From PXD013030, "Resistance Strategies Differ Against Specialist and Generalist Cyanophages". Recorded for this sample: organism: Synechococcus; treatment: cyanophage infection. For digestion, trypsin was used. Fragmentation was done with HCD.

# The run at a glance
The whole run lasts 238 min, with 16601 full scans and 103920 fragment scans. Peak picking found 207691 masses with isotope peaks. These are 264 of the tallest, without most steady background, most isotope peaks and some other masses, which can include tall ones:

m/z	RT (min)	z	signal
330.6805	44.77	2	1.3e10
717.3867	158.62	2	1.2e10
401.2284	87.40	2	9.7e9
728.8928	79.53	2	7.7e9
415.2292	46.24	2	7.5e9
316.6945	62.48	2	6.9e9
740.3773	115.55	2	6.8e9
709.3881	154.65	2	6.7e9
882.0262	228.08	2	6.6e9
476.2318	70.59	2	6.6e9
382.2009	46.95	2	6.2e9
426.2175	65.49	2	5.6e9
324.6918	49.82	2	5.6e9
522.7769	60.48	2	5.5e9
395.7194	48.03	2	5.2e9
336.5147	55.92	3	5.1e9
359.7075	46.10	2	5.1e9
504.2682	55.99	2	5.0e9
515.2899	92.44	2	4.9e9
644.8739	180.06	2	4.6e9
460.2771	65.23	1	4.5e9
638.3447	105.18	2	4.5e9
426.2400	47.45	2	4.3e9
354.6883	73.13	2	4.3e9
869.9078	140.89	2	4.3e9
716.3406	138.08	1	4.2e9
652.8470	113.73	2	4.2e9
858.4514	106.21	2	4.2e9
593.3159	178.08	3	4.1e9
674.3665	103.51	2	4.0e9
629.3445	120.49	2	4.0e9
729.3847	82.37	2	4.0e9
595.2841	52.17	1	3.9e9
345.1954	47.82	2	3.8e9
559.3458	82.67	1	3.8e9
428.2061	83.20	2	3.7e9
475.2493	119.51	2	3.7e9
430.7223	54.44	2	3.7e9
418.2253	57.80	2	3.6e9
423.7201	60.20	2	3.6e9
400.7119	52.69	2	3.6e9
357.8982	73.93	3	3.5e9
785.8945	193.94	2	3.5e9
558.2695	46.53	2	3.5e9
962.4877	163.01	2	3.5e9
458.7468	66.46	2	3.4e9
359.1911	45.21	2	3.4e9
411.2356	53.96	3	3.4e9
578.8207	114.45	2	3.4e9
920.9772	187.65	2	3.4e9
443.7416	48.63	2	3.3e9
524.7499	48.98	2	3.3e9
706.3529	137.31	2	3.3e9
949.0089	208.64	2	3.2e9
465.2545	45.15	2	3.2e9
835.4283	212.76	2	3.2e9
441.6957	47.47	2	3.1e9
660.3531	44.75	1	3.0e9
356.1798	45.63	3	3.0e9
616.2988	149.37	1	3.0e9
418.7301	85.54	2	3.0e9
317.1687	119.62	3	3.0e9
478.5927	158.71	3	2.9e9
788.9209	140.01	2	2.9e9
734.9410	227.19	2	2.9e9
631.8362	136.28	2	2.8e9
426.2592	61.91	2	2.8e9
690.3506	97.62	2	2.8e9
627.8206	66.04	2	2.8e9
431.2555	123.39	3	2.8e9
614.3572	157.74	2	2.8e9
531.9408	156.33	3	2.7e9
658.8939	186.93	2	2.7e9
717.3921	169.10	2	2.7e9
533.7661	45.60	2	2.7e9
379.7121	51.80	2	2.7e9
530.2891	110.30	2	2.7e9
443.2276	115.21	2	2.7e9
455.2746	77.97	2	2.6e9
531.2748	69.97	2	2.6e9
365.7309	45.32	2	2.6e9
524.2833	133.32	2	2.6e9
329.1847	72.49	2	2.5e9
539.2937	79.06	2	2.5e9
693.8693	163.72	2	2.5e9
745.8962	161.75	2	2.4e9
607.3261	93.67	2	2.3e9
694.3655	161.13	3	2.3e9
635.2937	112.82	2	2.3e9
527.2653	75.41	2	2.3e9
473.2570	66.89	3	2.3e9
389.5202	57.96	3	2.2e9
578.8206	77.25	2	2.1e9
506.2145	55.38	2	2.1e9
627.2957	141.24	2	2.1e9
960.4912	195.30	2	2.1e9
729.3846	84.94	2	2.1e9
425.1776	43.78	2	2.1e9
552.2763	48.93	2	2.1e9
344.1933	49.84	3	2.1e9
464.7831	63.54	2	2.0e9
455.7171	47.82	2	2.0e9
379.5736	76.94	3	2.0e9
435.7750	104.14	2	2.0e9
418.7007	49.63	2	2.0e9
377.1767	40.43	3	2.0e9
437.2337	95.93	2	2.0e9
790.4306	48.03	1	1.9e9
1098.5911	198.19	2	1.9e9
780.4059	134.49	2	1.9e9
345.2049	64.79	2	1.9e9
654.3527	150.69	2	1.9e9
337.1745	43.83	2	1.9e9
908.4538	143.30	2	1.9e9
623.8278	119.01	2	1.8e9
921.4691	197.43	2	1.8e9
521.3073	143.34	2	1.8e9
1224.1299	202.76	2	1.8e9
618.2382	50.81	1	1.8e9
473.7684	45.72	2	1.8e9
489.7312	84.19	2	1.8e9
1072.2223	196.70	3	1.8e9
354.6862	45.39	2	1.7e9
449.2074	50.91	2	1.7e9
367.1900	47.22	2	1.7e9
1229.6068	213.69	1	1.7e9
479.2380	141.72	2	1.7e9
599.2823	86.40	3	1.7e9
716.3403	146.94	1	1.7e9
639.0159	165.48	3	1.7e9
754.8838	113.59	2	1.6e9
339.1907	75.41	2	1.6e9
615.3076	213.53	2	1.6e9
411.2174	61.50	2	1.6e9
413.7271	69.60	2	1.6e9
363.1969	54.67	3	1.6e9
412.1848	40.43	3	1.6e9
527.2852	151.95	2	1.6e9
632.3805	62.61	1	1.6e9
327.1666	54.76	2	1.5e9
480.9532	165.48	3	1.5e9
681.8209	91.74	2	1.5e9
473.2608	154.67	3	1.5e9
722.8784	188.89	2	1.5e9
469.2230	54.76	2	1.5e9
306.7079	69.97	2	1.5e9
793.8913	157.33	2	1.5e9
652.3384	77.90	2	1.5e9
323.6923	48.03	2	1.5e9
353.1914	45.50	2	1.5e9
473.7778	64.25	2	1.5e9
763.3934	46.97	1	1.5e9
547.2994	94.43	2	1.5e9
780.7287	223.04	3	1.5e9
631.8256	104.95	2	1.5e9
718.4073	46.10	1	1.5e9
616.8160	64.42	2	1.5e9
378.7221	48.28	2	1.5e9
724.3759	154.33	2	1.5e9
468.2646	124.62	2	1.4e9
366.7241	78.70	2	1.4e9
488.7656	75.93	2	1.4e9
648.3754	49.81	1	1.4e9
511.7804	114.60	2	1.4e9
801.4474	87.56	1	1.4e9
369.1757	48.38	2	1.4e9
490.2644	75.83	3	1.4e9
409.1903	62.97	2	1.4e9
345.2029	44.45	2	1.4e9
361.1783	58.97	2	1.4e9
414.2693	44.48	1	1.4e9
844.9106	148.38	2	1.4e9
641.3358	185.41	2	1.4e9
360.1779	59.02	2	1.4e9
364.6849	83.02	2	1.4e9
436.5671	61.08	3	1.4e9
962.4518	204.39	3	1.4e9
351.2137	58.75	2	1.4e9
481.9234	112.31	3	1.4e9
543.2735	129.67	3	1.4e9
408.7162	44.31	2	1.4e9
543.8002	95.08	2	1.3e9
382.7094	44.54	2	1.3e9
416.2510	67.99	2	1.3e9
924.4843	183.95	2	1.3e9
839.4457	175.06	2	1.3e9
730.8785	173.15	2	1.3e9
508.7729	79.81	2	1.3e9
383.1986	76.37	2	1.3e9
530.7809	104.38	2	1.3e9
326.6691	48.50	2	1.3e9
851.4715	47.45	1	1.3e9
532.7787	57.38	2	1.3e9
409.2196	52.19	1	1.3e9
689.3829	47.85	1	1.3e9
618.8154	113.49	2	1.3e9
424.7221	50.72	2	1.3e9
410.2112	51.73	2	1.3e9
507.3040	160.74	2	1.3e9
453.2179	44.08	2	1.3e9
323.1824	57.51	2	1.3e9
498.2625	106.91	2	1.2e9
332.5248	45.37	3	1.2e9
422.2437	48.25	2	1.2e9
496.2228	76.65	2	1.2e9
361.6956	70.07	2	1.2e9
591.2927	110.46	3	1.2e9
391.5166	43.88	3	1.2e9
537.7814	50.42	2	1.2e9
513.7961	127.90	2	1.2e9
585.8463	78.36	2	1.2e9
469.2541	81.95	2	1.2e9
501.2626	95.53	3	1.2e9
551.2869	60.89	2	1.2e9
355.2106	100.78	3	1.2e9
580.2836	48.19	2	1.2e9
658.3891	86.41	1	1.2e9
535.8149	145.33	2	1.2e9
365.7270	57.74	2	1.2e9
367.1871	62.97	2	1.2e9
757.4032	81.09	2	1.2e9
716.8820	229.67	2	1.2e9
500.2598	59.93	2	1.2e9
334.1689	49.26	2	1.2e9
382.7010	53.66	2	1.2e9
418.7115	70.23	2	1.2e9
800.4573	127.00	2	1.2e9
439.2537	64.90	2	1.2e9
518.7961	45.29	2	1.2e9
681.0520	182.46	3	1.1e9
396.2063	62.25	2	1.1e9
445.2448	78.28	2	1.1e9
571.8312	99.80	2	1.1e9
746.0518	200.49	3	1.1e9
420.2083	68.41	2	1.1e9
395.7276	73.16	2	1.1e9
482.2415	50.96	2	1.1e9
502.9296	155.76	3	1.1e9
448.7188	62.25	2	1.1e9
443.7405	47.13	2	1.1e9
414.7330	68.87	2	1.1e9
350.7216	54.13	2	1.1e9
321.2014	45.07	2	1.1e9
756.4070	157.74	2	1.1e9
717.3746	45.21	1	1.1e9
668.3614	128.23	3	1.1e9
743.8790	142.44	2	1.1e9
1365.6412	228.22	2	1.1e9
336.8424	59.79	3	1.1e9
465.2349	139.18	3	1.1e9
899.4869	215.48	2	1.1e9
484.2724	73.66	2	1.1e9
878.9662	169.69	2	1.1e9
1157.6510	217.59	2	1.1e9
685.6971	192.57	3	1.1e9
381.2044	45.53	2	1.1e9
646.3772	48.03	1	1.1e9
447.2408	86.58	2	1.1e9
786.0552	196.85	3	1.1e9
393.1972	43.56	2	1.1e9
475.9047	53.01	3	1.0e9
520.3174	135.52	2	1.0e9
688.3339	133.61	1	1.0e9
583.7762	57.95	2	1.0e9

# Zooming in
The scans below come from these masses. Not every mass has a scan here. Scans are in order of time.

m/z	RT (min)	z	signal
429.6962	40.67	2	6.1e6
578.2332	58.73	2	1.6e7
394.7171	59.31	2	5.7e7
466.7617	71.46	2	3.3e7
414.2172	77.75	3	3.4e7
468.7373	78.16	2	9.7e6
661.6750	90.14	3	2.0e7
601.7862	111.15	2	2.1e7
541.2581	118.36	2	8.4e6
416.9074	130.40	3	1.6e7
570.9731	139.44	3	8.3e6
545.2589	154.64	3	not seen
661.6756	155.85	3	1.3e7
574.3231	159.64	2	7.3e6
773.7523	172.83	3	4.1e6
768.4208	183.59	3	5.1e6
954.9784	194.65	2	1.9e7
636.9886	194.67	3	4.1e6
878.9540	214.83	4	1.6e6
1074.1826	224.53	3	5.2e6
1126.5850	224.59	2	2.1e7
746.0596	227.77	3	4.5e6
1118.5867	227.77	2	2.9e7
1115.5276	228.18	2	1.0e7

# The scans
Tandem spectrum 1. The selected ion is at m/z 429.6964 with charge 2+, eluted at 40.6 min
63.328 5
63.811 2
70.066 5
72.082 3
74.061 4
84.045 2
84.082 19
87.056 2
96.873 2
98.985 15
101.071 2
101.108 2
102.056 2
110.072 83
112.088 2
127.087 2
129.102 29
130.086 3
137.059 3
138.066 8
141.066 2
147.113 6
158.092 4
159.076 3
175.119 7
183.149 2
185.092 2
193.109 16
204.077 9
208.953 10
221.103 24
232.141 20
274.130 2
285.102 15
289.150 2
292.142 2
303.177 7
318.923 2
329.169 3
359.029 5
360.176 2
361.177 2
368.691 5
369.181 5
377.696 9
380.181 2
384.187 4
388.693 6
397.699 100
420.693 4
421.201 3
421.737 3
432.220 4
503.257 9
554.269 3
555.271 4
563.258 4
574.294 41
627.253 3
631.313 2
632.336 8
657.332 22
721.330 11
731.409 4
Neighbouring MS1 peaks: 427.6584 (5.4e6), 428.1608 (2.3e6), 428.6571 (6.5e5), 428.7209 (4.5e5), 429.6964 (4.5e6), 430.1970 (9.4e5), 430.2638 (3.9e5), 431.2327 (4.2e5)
Call: HM[+15.9949]AAAEGR [90%]
Identified fragments: 84.045 is immonium E-H2O, 102.056 is immonium E, 110.072 is immonium H, 112.088 is immonium R-NH3, 158.092 is y1-NH3, 175.119 is y1, 221.103 is b2-CH4SO, 232.141 is y2, 285.102 is b2, 292.142 is b3-CH4SO, 397.699 is precursor-CH4SO²⁺, 420.693 is precursor-H2O²⁺, 432.220 is y4, 503.257 is y5, 563.258 is b6-CH4SO, 574.294 is y6, 627.253 is b6, 657.332 is y7-CH4SO, 721.330 is y7

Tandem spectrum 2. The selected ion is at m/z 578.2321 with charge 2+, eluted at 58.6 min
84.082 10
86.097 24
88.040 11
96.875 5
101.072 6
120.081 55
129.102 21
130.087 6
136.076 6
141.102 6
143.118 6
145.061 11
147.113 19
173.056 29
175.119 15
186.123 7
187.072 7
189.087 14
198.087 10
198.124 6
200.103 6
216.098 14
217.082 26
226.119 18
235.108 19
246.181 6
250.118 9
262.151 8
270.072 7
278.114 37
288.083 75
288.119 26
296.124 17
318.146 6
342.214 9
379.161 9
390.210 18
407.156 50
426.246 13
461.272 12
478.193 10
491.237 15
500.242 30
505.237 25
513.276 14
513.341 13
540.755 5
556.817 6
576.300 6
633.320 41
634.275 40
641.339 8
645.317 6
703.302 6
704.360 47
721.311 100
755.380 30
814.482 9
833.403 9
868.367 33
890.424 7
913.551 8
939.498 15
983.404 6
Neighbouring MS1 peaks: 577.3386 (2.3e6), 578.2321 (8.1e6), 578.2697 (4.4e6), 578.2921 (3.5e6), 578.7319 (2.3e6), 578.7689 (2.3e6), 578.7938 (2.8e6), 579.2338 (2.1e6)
Call: DGDFSEDQSR [99%]
Identified fragments: 88.040 is a1, 101.072 is immonium Q, 120.081 is immonium F, 145.061 is a2, 173.056 is b2, 175.119 is y1, 262.151 is y2, 270.072 is b3-H2O, 288.083 is b3, 390.210 is y3, 407.156 is int GDFS, 505.237 is y4, 634.275 is y5, 703.302 is y6-H2O, 721.311 is y6, 983.404 is y8
Looks chimeric with: SEALNQSPGPR (2+), giving 217.082 is b2, 288.119 is b3, 426.246 is y4, 513.276 is y5, 641.339 is y6, 755.380 is y7, 939.498 is y9

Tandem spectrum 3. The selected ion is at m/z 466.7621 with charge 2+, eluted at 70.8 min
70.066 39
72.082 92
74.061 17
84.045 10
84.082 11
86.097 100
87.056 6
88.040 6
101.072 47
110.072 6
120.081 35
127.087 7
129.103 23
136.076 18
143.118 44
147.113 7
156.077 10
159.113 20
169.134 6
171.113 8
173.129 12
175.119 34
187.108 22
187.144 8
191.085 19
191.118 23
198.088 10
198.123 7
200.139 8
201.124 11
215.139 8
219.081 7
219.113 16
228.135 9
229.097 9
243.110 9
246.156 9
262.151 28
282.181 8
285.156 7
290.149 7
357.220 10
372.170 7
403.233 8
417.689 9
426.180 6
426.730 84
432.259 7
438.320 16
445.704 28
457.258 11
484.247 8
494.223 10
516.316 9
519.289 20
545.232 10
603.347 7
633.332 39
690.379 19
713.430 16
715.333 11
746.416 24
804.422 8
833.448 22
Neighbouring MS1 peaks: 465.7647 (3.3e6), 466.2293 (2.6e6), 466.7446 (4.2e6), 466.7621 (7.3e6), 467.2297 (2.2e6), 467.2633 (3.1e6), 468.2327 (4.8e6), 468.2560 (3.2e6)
Call: VSLNSSAVR [99%]
Identified fragments: 72.082 is immonium V, 86.097 is immonium L/I, 87.056 is immonium N, 159.113 is a2, 175.119 is y1, 187.108 is b2, 282.181 is b3-H2O, 432.259 is y4, 519.289 is y5, 633.332 is y6, 746.416 is y7, 833.448 is y8

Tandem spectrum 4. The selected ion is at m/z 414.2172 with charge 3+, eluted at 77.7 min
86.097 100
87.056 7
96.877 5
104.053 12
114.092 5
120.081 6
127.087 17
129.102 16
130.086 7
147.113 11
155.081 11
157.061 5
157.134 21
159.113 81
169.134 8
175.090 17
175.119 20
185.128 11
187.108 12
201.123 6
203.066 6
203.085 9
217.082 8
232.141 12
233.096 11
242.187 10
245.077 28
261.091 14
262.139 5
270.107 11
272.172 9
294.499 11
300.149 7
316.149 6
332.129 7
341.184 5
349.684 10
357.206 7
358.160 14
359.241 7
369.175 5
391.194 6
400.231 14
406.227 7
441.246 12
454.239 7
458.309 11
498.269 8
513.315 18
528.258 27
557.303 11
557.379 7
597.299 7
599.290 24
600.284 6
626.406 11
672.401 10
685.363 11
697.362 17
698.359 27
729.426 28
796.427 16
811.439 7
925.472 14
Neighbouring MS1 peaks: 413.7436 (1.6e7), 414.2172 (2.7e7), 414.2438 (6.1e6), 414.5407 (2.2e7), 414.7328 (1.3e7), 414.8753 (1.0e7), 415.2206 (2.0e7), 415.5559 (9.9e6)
Call: IAMEVAQHVDK [99%]
Identified fragments: 86.097 is immonium L/I, 104.053 is immonium M, 129.102 is y1-H2O, 130.086 is y1-NH3, 147.113 is y1, 157.134 is a2, 185.128 is b2, 262.139 is y2, 332.129 is int AME, 454.239 is y8-H2O²⁺, 498.269 is y4, 597.299 is b6-H2O, 697.362 is y6, 796.427 is y7, 925.472 is y8
Looks chimeric with: SVDEIVAHTDR (3+), giving 175.119 is y1, 187.108 is b2, 391.194 is y3, 599.290 is y5, 698.359 is y6, 811.439 is y7

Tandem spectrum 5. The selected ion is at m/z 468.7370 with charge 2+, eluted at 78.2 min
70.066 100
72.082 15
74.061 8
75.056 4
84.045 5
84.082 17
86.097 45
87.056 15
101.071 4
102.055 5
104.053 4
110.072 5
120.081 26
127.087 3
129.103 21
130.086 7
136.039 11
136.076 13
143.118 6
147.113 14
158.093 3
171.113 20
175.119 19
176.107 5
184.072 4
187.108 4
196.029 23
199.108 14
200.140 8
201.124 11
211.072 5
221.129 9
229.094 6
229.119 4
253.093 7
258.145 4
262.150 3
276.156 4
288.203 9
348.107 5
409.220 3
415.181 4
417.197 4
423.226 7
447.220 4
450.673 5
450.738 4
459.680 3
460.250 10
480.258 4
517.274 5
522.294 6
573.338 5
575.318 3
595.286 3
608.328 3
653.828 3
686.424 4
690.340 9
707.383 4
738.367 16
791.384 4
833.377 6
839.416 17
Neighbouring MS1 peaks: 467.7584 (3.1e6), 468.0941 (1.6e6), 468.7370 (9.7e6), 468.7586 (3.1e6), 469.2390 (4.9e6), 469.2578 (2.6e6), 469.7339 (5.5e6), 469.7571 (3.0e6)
Call: PTTDVFEK [99%]
Identified fragments: 70.066 is immonium P, 72.082 is immonium V, 74.061 is immonium T, 84.045 is immonium E-H2O, 84.082 is immonium K-NH3, 102.055 is immonium E, 120.081 is immonium F, 129.103 is y1-H2O, 130.086 is y1-NH3, 147.113 is y1, 171.113 is a2, 199.108 is b2, 258.145 is y2-H2O, 276.156 is y2, 415.181 is b4, 417.197 is int TTDV, 423.226 is y3, 522.294 is y4, 738.367 is y6, 839.416 is y7

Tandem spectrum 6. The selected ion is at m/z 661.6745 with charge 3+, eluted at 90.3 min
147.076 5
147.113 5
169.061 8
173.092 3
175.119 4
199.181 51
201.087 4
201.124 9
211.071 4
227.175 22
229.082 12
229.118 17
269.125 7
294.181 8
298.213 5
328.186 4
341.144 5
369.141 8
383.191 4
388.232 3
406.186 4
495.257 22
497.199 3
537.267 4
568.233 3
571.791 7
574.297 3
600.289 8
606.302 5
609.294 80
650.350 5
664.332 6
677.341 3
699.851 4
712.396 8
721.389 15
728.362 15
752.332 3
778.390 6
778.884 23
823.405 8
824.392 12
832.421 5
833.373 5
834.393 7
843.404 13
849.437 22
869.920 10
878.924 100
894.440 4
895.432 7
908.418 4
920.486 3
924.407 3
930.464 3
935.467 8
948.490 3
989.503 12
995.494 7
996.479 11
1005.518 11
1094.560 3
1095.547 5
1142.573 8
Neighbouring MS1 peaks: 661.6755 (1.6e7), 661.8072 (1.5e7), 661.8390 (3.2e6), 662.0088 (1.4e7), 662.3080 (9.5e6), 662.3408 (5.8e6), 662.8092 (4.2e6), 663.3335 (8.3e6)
Call: IIAETGAGQHGVATATVC[+57.0215]AR [99%]
Identified fragments: 173.092 is int AT, 175.119 is y1, 199.181 is a2, 201.087 is int AE, 201.124 is int TV, 227.175 is b2, 298.213 is b3, 406.186 is y3, 571.791 is y11²⁺, 606.302 is y5, 664.332 is y13²⁺, 677.341 is y6, 699.851 is y14²⁺, 728.362 is y15²⁺, 778.390 is y7, 778.884 is y16²⁺, 834.393 is y17-H2O²⁺, 843.404 is y17²⁺, 869.920 is y18-H2O²⁺, 878.924 is y18²⁺, 935.467 is y19²⁺, 948.490 is y9, 1005.518 is y10, 1142.573 is y11

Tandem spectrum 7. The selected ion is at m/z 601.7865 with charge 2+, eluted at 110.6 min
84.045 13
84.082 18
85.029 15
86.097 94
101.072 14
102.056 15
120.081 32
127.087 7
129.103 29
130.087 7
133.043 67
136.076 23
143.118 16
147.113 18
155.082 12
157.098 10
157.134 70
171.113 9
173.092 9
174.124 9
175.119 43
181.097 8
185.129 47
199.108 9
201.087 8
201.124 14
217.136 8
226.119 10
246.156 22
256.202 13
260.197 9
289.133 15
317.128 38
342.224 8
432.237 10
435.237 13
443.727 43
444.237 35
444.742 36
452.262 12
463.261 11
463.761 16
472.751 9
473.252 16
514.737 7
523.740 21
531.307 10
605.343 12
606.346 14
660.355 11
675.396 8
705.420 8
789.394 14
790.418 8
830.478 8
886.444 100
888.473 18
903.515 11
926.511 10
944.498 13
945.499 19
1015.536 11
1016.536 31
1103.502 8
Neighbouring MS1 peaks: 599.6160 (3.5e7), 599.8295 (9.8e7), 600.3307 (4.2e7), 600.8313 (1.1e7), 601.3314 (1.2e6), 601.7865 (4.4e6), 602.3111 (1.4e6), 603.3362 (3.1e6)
Call: VGC[+57.0215]PEEVAWR [99%]
Identified fragments: 84.045 is immonium E-H2O, 102.056 is immonium E, 129.103 is a2, 133.043 is immonium C(cam), 157.098 is b2, 175.119 is y1, 289.133 is a3, 317.128 is b3, 432.237 is y3, 443.727 is y7²⁺, 514.737 is y8-H2O²⁺, 523.740 is y8²⁺, 531.307 is y4, 660.355 is y5, 789.394 is y6, 886.444 is y7, 1103.502 is y9

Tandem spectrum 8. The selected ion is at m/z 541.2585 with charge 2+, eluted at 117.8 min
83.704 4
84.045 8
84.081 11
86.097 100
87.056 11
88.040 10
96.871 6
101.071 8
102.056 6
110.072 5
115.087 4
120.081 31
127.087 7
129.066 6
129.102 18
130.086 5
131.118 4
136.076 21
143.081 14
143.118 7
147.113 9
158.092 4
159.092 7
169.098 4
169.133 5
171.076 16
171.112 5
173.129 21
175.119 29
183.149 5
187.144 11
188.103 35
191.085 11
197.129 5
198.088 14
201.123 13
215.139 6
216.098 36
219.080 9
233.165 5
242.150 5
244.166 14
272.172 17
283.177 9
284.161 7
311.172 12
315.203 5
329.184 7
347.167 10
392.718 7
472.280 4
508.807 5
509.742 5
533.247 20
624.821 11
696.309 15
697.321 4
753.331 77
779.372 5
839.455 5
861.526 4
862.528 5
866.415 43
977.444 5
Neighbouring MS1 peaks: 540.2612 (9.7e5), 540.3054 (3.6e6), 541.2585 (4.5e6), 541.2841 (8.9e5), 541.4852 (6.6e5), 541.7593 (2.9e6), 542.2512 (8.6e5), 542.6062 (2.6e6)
Call: NTLGYWGDR [99%]
Identified fragments: 86.097 is immonium L/I, 87.056 is a1, 88.040 is immonium D, 136.076 is immonium Y, 143.118 is int LG-CO, 158.092 is y1-NH3, 159.092 is immonium W, 171.112 is int LG, 175.119 is y1, 187.144 is int TL-CO, 188.103 is a2, 197.129 is int TL-H2O, 198.088 is b2-H2O, 215.139 is int TL, 216.098 is b2, 311.172 is b3-H2O, 329.184 is b3, 347.167 is y3, 533.247 is y4, 696.309 is y5, 753.331 is y6, 866.415 is y7

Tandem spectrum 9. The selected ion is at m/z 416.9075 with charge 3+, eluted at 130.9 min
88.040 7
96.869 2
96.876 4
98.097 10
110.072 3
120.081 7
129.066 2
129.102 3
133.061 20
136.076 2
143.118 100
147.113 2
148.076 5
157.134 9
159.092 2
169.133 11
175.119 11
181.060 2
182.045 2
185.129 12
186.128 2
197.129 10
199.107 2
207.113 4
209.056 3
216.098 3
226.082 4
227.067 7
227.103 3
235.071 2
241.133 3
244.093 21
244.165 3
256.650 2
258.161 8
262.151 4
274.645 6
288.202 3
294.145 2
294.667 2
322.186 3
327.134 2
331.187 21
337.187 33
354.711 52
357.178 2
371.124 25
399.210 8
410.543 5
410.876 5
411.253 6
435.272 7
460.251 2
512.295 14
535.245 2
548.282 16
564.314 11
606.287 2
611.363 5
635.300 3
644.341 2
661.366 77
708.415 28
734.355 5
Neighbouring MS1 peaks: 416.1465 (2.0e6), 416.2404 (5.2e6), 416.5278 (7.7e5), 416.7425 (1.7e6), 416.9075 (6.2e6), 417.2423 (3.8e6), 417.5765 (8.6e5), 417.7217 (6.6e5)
Call: DQLALPVIHSR [99%]
Identified fragments: 88.040 is a1, 110.072 is immonium H, 175.119 is y1, 216.098 is a2, 226.082 is b2-H2O, 227.067 is b2-NH3, 244.093 is b2, 256.650 is y4²⁺, 262.151 is y2, 354.711 is y6²⁺, 357.178 is b3, 399.210 is y3, 411.253 is y7²⁺, 512.295 is y4, 611.363 is y5, 708.415 is y6

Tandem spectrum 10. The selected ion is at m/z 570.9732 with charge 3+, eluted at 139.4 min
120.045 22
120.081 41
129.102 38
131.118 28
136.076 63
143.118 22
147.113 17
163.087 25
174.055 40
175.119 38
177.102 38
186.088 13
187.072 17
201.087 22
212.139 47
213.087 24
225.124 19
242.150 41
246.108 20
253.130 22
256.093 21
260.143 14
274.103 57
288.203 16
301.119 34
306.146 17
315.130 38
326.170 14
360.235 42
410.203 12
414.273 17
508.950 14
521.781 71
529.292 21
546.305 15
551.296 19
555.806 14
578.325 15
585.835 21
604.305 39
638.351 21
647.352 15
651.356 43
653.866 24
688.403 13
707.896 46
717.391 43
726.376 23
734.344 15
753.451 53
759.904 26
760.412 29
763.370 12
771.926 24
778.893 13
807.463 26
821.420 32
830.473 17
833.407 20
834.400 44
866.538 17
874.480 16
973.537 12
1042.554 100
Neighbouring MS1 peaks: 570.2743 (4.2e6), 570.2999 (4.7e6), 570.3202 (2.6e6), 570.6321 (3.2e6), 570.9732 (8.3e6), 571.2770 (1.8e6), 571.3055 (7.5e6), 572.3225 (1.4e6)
Call: IQQGEIPDILEDK[+57.0215]R [90%]
Identified fragments: 175.119 is y1, 225.124 is b2-NH3, 242.150 is b2, 315.130 is int QGE, 326.170 is int IPD, 360.235 is y2, 410.203 is b4-NH3, 521.781 is y8²⁺, 578.325 is y9²⁺, 604.305 is y4, 717.391 is y5, 726.376 is y12-H2O²⁺, 830.473 is y6, 1042.554 is y8

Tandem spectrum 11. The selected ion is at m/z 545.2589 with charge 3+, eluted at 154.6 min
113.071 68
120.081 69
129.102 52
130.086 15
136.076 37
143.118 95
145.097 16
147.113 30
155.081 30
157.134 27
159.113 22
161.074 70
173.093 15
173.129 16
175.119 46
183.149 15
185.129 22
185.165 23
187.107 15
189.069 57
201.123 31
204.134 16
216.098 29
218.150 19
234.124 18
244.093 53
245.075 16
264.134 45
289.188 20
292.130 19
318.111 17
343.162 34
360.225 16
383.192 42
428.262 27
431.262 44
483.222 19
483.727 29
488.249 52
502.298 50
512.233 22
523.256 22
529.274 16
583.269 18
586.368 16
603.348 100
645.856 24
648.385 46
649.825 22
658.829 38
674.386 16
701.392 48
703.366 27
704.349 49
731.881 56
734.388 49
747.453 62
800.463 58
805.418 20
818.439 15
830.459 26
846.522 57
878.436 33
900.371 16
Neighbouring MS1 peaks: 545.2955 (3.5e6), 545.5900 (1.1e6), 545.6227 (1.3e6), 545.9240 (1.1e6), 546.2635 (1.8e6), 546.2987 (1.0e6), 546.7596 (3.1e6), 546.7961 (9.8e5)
Call: GMEPGIDEAMTAAAAAK [99%]
Identified fragments: 129.102 is y1-H2O, 130.086 is y1-NH3, 145.097 is y3²⁺, 147.113 is y1, 161.074 is a2, 189.069 is b2, 201.123 is y2-NH3, 218.150 is y2, 289.188 is y3, 318.111 is b3, 360.225 is y4, 383.192 is int PGID, 431.262 is y5, 502.298 is y6, 512.233 is int PGIDE, 583.269 is int PGIDEA, 603.348 is y7, 649.825 is y14-H2O²⁺, 658.829 is y14²⁺, 734.388 is y8, 805.418 is y9, 900.371 is b9

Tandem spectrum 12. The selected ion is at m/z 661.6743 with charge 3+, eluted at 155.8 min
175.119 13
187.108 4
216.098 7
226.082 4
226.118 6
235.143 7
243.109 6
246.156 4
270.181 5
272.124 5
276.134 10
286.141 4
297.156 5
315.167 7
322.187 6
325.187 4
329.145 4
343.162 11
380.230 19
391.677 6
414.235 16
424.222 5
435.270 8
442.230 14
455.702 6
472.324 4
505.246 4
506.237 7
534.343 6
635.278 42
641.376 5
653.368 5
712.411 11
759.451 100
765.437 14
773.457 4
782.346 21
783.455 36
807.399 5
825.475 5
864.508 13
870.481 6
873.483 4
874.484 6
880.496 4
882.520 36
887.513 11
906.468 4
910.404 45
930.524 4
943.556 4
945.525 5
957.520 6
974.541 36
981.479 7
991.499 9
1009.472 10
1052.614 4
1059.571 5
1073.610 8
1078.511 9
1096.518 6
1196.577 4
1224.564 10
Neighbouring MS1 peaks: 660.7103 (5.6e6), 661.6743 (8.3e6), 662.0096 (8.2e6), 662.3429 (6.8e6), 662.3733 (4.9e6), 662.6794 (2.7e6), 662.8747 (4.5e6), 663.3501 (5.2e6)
Call: REGYEFQVSQPQVIFR [99%]
Identified fragments: 175.119 is y1, 187.108 is int VS, 216.098 is int SQ, 226.118 is int QP, 276.134 is int FQ, 297.156 is int QVS-H2O, 315.167 is int QVS, 322.187 is y2, 325.187 is int PQV, 380.230 is y6²⁺, 391.677 is b6²⁺, 435.270 is y3, 455.702 is b7²⁺, 505.246 is b8²⁺, 506.237 is b4, 534.343 is y4, 635.278 is b5, 759.451 is y6, 782.346 is b6, 870.481 is y7-NH3, 887.513 is y7, 910.404 is b7, 957.520 is y8-NH3, 974.541 is y8, 981.479 is a8, 1009.472 is b8, 1073.610 is y9, 1224.564 is b10

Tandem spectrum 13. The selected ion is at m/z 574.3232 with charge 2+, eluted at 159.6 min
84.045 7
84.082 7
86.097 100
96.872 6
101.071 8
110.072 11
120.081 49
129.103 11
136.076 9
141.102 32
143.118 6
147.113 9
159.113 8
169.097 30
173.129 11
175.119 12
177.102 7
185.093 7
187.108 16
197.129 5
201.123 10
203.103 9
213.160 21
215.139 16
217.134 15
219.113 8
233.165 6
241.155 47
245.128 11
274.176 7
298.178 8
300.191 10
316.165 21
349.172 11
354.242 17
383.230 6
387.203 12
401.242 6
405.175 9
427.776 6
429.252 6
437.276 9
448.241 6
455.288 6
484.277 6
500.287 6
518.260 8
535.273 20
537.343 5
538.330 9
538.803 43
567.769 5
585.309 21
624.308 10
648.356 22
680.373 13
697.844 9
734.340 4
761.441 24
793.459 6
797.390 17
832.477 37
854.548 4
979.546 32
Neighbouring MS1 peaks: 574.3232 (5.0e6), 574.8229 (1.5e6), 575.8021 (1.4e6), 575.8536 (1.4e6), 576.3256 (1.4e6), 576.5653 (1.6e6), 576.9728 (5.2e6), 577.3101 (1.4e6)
Call: APFALLSVSDK [99%]
Identified fragments: 84.082 is immonium K-NH3, 86.097 is immonium L/I, 120.081 is immonium F, 129.103 is y1-H2O, 141.102 is a2, 147.113 is y1, 159.113 is int SV-CO, 169.097 is b2, 173.129 is int LS-CO, 187.108 is int SV, 201.123 is int LS, 217.134 is int PF-CO, 219.113 is int FA, 245.128 is int PF, 300.191 is int LSV, 316.165 is b3, 349.172 is y3, 387.203 is b4, 429.252 is int PFAL, 448.241 is y4, 500.287 is b5, 535.273 is y5, 538.803 is y10²⁺, 648.356 is y6, 761.441 is y7, 832.477 is y8, 979.546 is y9

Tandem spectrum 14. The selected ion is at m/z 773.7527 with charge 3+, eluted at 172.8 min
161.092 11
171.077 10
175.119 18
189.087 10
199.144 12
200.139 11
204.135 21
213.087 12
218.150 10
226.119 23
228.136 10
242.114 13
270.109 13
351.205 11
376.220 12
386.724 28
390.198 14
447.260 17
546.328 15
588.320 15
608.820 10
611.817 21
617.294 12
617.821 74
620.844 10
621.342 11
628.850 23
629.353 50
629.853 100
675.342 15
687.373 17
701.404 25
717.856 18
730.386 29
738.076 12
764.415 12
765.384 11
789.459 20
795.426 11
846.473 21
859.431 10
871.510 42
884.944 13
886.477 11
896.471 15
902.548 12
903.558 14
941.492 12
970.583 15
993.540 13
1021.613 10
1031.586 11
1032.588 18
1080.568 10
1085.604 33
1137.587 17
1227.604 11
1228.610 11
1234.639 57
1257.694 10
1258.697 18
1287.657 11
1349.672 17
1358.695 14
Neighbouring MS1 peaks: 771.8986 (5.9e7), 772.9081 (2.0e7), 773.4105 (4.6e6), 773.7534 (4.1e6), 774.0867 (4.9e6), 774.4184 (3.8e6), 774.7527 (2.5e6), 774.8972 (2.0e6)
Call: KM[+15.9949]LAQLAVVDPGSFSNVVATAKG [99%]
Identified fragments: 199.144 is int VV, 200.139 is int AK, 204.135 is y2, 213.087 is int DP, 242.114 is int PGS, 270.109 is int DPG, 351.205 is b6²⁺, 376.220 is y4, 386.724 is b7²⁺, 447.260 is y5, 546.328 is y6, 588.320 is b5, 608.820 is y13-H2O²⁺, 617.821 is y13²⁺, 675.342 is y14²⁺, 701.404 is b6, 846.473 is y9, 871.510 is b8, 970.583 is b9, 993.540 is y10, 1080.568 is y11, 1085.604 is b10, 1137.587 is y12, 1234.639 is y13, 1349.672 is y14

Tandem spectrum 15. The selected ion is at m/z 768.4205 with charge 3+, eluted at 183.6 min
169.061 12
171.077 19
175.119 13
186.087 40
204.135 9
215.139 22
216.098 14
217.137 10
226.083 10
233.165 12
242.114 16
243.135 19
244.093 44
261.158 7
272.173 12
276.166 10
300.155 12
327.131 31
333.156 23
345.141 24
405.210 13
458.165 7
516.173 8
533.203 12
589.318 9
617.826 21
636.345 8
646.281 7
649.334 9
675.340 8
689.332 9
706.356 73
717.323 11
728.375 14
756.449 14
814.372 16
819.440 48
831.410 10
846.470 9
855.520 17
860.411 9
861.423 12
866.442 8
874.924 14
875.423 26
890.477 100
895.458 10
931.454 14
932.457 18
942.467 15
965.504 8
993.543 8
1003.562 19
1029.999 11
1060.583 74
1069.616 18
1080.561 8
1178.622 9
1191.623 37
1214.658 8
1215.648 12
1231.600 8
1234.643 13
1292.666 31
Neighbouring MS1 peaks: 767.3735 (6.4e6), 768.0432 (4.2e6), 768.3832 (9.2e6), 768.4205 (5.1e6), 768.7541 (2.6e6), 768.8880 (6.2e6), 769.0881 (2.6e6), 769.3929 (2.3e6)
Against scan 14, the neutral mass is about 16.00 Da lighter. Shared peaks include scan 14's y2, y9, y10, y11, y13, y13²⁺ and y14²⁺. Shifted by that mass: scan 14's b8 to 855.520, b10 to 1069.616.
Call: KMLAQLAVVDPGSFSNVVATAKG [90%]
Identified fragments: 204.135 is y2, 617.826 is y13²⁺, 675.340 is y14²⁺, 756.449 is b7, 846.470 is y9, 855.520 is b8, 993.543 is y10, 1069.616 is b10, 1080.561 is y11, 1234.643 is y13

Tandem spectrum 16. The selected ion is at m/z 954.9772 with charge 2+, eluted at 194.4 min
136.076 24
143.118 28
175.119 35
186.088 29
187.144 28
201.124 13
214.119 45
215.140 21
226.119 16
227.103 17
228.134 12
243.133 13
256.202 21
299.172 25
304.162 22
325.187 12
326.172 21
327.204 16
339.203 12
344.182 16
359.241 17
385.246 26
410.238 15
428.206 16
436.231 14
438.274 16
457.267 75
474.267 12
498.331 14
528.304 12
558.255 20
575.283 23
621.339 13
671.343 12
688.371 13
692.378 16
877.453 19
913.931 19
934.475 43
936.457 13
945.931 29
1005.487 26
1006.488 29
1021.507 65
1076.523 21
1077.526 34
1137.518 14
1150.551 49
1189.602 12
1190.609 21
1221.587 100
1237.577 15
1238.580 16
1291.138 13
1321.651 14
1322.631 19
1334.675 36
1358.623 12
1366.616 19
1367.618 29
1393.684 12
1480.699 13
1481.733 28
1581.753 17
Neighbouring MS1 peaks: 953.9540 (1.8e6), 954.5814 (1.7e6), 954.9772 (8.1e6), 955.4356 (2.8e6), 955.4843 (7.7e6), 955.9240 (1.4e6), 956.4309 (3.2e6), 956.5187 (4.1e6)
Call: ANLEFIAESGGQAFDLAR [99%]
Identified fragments: 175.119 is y1, 186.088 is b2, 299.172 is b3, 359.241 is y3, 474.267 is y4, 558.255 is b5-NH3, 575.283 is b5, 621.339 is y5, 671.343 is b6-NH3, 688.371 is b6, 692.378 is y6, 877.453 is y8, 934.475 is y9, 1021.507 is y10, 1150.551 is y11, 1221.587 is y12, 1334.675 is y13, 1481.733 is y14

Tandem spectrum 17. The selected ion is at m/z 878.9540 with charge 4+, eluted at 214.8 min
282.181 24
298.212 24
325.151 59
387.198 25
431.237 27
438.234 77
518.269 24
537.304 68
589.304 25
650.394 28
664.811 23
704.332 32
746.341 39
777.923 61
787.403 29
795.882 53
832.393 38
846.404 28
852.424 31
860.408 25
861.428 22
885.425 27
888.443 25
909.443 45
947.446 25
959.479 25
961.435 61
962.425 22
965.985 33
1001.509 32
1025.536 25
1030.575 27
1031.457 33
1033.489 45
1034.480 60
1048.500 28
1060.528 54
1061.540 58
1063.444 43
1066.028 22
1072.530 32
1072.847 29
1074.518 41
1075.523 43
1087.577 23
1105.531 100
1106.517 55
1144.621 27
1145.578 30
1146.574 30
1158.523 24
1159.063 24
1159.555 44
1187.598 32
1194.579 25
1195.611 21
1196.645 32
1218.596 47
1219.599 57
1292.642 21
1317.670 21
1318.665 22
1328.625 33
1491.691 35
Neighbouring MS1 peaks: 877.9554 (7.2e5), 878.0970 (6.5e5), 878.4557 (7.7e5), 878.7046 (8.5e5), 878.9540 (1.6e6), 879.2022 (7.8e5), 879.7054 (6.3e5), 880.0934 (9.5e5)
Call: VVVAC[+57.0215]PVKGDVAGEEALNIVYGINHDLYEPDR with an M+1 precursor [90%]
Identified fragments: 298.212 is b3, 387.198 is y3, 664.811 is y11²⁺, 746.341 is y12²⁺, 795.882 is y13²⁺, 852.424 is y14²⁺, 909.443 is y15²⁺, 965.985 is y16²⁺, 1001.509 is y17²⁺, 1025.536 is b10, 1048.500 is y28³⁺, 1066.028 is y18²⁺, 1158.523 is y9, 1159.063 is y20²⁺, 1194.579 is y21²⁺, 1328.625 is y11, 1491.691 is y12

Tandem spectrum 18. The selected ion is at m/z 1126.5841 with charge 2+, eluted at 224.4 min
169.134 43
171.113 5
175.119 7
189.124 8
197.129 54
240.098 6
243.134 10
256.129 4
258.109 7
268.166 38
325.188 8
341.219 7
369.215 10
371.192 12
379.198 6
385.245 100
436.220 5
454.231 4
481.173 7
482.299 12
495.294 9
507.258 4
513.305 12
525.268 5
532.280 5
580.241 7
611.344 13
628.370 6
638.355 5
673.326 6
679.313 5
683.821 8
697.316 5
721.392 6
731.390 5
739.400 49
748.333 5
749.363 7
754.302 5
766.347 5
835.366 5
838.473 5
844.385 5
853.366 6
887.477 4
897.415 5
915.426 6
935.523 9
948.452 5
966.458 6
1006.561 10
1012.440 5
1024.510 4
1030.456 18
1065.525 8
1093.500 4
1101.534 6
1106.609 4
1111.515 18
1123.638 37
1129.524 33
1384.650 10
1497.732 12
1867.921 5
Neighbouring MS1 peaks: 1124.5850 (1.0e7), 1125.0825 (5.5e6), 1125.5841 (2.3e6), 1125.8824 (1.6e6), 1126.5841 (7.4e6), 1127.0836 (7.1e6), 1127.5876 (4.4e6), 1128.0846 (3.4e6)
Call: YLSSVM[+15.9949]FADVPTGIIEQPVAV [99%]
Identified fragments: 171.113 is y2-H2O, 189.124 is y2, 256.129 is int PTG, 268.166 is int PVA, 325.188 is int QPV, 369.215 is int PTGI, 371.192 is int IEQ, 385.245 is y4, 454.231 is int EQPV, 481.173 is int M[+15.9949]FAD, 482.299 is int PTGII, 513.305 is y5, 532.280 is b5-H2O, 611.344 is int PTGIIE, 679.313 is b6-H2O, 844.385 is b7, 897.415 is b8-H2O, 915.426 is b8, 966.458 is b9-CH4SO, 1012.440 is b9-H2O, 1030.456 is b9, 1065.525 is b10-CH4SO, 1101.534 is a10, 1106.609 is y11-NH3, 1111.515 is b10-H2O, 1123.638 is y11, 1129.524 is b10, 1384.650 is b13, 1497.732 is b14, 1867.921 is b17

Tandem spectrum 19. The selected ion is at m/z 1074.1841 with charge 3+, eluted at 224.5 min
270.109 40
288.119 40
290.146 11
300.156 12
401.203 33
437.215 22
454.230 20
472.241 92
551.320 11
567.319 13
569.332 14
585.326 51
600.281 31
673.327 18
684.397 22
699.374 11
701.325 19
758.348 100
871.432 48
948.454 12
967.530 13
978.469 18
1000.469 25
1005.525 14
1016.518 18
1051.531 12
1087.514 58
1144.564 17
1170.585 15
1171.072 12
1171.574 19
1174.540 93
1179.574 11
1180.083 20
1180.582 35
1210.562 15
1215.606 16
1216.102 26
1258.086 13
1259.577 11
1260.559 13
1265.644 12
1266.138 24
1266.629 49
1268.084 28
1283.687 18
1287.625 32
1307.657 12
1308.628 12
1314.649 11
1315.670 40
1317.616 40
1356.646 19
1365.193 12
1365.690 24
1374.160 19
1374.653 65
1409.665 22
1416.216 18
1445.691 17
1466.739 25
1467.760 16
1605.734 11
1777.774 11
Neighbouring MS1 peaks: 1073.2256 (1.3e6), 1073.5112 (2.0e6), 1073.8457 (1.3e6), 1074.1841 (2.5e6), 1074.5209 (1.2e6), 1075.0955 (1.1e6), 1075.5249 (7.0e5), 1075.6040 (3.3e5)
Call: DTALAIVN[+0.9840]DKAGISAGDC[+57.0215]ASLSSEIGTYFDR with an M+2 precursor [90%]
Identified fragments: 270.109 is b3-H2O, 288.119 is b3, 290.146 is y2, 300.156 is int EIG, 401.203 is b4, 437.215 is y3, 454.230 is b5-H2O, 472.241 is b5, 567.319 is b6-H2O, 585.326 is b6, 600.281 is y4, 684.397 is b7, 701.325 is y5, 758.348 is y6, 871.432 is y7, 1000.469 is y8, 1087.514 is y9, 1174.540 is y10, 1210.562 is y23²⁺, 1268.084 is y24²⁺, 1283.687 is b13, 1287.625 is y11, 1317.616 is y25²⁺, 1356.646 is y12-H2O, 1374.160 is y26²⁺, 1374.653 is y12, 1409.665 is y27²⁺, 1445.691 is y13, 1605.734 is y14, 1777.774 is y16

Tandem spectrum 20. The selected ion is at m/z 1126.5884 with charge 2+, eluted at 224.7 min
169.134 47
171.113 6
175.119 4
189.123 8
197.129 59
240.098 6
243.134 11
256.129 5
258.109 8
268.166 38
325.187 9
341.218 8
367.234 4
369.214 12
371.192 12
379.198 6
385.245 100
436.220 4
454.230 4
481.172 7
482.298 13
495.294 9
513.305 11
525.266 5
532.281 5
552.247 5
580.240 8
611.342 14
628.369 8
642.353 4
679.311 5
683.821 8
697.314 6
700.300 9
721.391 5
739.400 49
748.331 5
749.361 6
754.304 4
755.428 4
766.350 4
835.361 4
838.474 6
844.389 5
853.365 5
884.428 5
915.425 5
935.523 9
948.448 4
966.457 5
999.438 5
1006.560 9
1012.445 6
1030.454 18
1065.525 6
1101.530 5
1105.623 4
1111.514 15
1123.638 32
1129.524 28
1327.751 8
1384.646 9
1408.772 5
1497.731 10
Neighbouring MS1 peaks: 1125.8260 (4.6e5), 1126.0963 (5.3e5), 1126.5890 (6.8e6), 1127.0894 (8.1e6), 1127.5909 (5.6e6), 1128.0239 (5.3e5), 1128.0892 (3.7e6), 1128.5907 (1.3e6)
The same precursor as scan 18 and at about the same time. The peaks in common include that scan's b9, b10, b13, b14, y2, y4, y5 and y11.
Call: YLSSVM[+15.9949]FADVPTGIIEQPVAV [90%]
Identified fragments: 171.113 is y2-H2O, 189.123 is y2, 256.129 is int PTG, 268.166 is int PVA, 325.187 is int QPV, 367.234 is y4-H2O, 369.214 is int PTGI, 371.192 is int IEQ, 385.245 is y4, 454.230 is int EQPV, 481.172 is int M[+15.9949]FAD, 482.298 is int PTGII, 513.305 is y5, 532.281 is b5-H2O, 611.342 is int PTGIIE, 642.353 is y6, 679.311 is b6-H2O, 697.314 is b6, 755.428 is y7, 844.389 is b7, 915.425 is b8, 966.457 is b9-CH4SO, 1012.445 is b9-H2O, 1030.454 is b9, 1065.525 is b10-CH4SO, 1101.530 is a10, 1105.623 is y11-H2O, 1111.514 is b10-H2O, 1123.638 is y11, 1129.524 is b10, 1384.646 is b13, 1408.772 is y14, 1497.731 is b14

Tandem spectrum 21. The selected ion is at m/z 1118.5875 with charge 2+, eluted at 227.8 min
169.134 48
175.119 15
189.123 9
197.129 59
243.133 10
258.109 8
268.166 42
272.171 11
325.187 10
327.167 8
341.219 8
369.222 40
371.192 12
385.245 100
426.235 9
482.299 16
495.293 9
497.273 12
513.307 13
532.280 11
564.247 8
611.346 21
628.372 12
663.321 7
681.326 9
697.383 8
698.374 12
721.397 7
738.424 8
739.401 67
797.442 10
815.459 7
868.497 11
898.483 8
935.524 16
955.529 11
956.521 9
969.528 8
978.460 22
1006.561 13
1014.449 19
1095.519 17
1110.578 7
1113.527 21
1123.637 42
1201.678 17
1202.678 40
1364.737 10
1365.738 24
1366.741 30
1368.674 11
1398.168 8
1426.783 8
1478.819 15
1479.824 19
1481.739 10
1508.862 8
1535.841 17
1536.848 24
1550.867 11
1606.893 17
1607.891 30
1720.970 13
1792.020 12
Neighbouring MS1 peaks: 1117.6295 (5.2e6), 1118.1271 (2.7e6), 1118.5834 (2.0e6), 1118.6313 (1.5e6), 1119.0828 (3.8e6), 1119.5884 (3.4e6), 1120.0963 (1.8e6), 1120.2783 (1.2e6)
Relative to scan 18, the neutral mass is about 15.99 Da lighter. The peaks in common include that scan's y2, y4, y5 and y11. Moved by the same mass: scan 18's b9 to 1014.449, b10 to 1113.527, b14 to 1481.739.
Call: YLSSVMFADVPTGIIEQPVAV [90%]
Identified fragments: 189.123 is y2, 268.166 is int PVA, 325.187 is int QPV, 371.192 is int IEQ, 385.245 is y4, 482.299 is int PTGII, 513.307 is y5, 532.280 is b5-H2O, 663.321 is b6-H2O, 681.326 is b6, 1014.449 is b9, 1095.519 is b10-H2O, 1113.527 is b10, 1123.637 is y11, 1481.739 is b14

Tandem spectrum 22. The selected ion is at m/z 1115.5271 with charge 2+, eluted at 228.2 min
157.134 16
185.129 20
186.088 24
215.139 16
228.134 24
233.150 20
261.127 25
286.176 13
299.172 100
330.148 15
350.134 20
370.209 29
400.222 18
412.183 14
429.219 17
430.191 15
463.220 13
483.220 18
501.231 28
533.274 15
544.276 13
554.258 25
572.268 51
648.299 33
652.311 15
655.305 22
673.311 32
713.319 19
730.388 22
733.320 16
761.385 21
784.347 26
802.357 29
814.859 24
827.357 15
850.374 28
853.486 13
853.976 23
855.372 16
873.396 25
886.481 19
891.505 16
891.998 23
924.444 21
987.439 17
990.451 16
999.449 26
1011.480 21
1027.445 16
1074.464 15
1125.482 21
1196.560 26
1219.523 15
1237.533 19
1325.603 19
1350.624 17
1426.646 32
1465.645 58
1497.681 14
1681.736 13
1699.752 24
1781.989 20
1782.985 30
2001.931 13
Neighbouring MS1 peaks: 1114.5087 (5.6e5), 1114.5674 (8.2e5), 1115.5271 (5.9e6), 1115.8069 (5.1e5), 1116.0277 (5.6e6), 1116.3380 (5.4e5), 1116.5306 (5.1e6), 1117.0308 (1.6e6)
Call: GLSGDAATEANSYIDYAINALT [99%]
Identified fragments: 215.139 is y2-H2O, 233.150 is y2, 286.176 is y3-H2O, 299.172 is int AIN, 350.134 is int DYA, 370.209 is int AINA, 400.222 is y4-H2O, 412.183 is b5-H2O, 430.191 is b5, 463.220 is int IDYA, 483.220 is b6-H2O, 501.231 is b6, 544.276 is a7, 554.258 is b7-H2O, 572.268 is b7, 655.305 is b8-H2O, 673.311 is b8, 784.347 is b9-H2O, 802.357 is b9, 873.396 is b10, 987.439 is b11, 1074.464 is b12, 1219.523 is b13-H2O, 1237.533 is b13, 1350.624 is b14, 1465.645 is b15, 1681.736 is b17-H2O, 1699.752 is b17

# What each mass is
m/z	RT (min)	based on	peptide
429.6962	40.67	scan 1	HM[+15.9949]AAAEGR
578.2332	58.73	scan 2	DGDFSEDQSR
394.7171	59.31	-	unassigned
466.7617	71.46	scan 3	VSLNSSAVR
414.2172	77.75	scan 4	IAMEVAQHVDK
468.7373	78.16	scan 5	PTTDVFEK
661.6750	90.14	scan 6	IIAETGAGQHGVATATVC[+57.0215]AR
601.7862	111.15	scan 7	VGC[+57.0215]PEEVAWR
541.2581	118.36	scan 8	NTLGYWGDR
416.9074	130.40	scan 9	DQLALPVIHSR
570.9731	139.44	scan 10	IQQGEIPDILEDK[+57.0215]R
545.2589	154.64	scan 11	GMEPGIDEAMTAAAAAK
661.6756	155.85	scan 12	REGYEFQVSQPQVIFR
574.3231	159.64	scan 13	APFALLSVSDK
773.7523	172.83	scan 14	KM[+15.9949]LAQLAVVDPGSFSNVVATAKG
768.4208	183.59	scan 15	KMLAQLAVVDPGSFSNVVATAKG
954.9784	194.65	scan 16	ANLEFIAESGGQAFDLAR
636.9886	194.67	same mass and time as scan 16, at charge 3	ANLEFIAESGGQAFDLAR
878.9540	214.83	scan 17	VVVAC[+57.0215]PVKGDVAGEEALNIVYGINHDLYEPDR with an M+1 precursor
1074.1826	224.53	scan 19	DTALAIVN[+0.9840]DKAGISAGDC[+57.0215]ASLSSEIGTYFDR with an M+2 precursor
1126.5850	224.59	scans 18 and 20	YLSSVM[+15.9949]FADVPTGIIEQPVAV
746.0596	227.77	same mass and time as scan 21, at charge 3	YLSSVMFADVPTGIIEQPVAV
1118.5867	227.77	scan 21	YLSSVMFADVPTGIIEQPVAV
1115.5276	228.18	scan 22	GLSGDAATEANSYIDYAINALT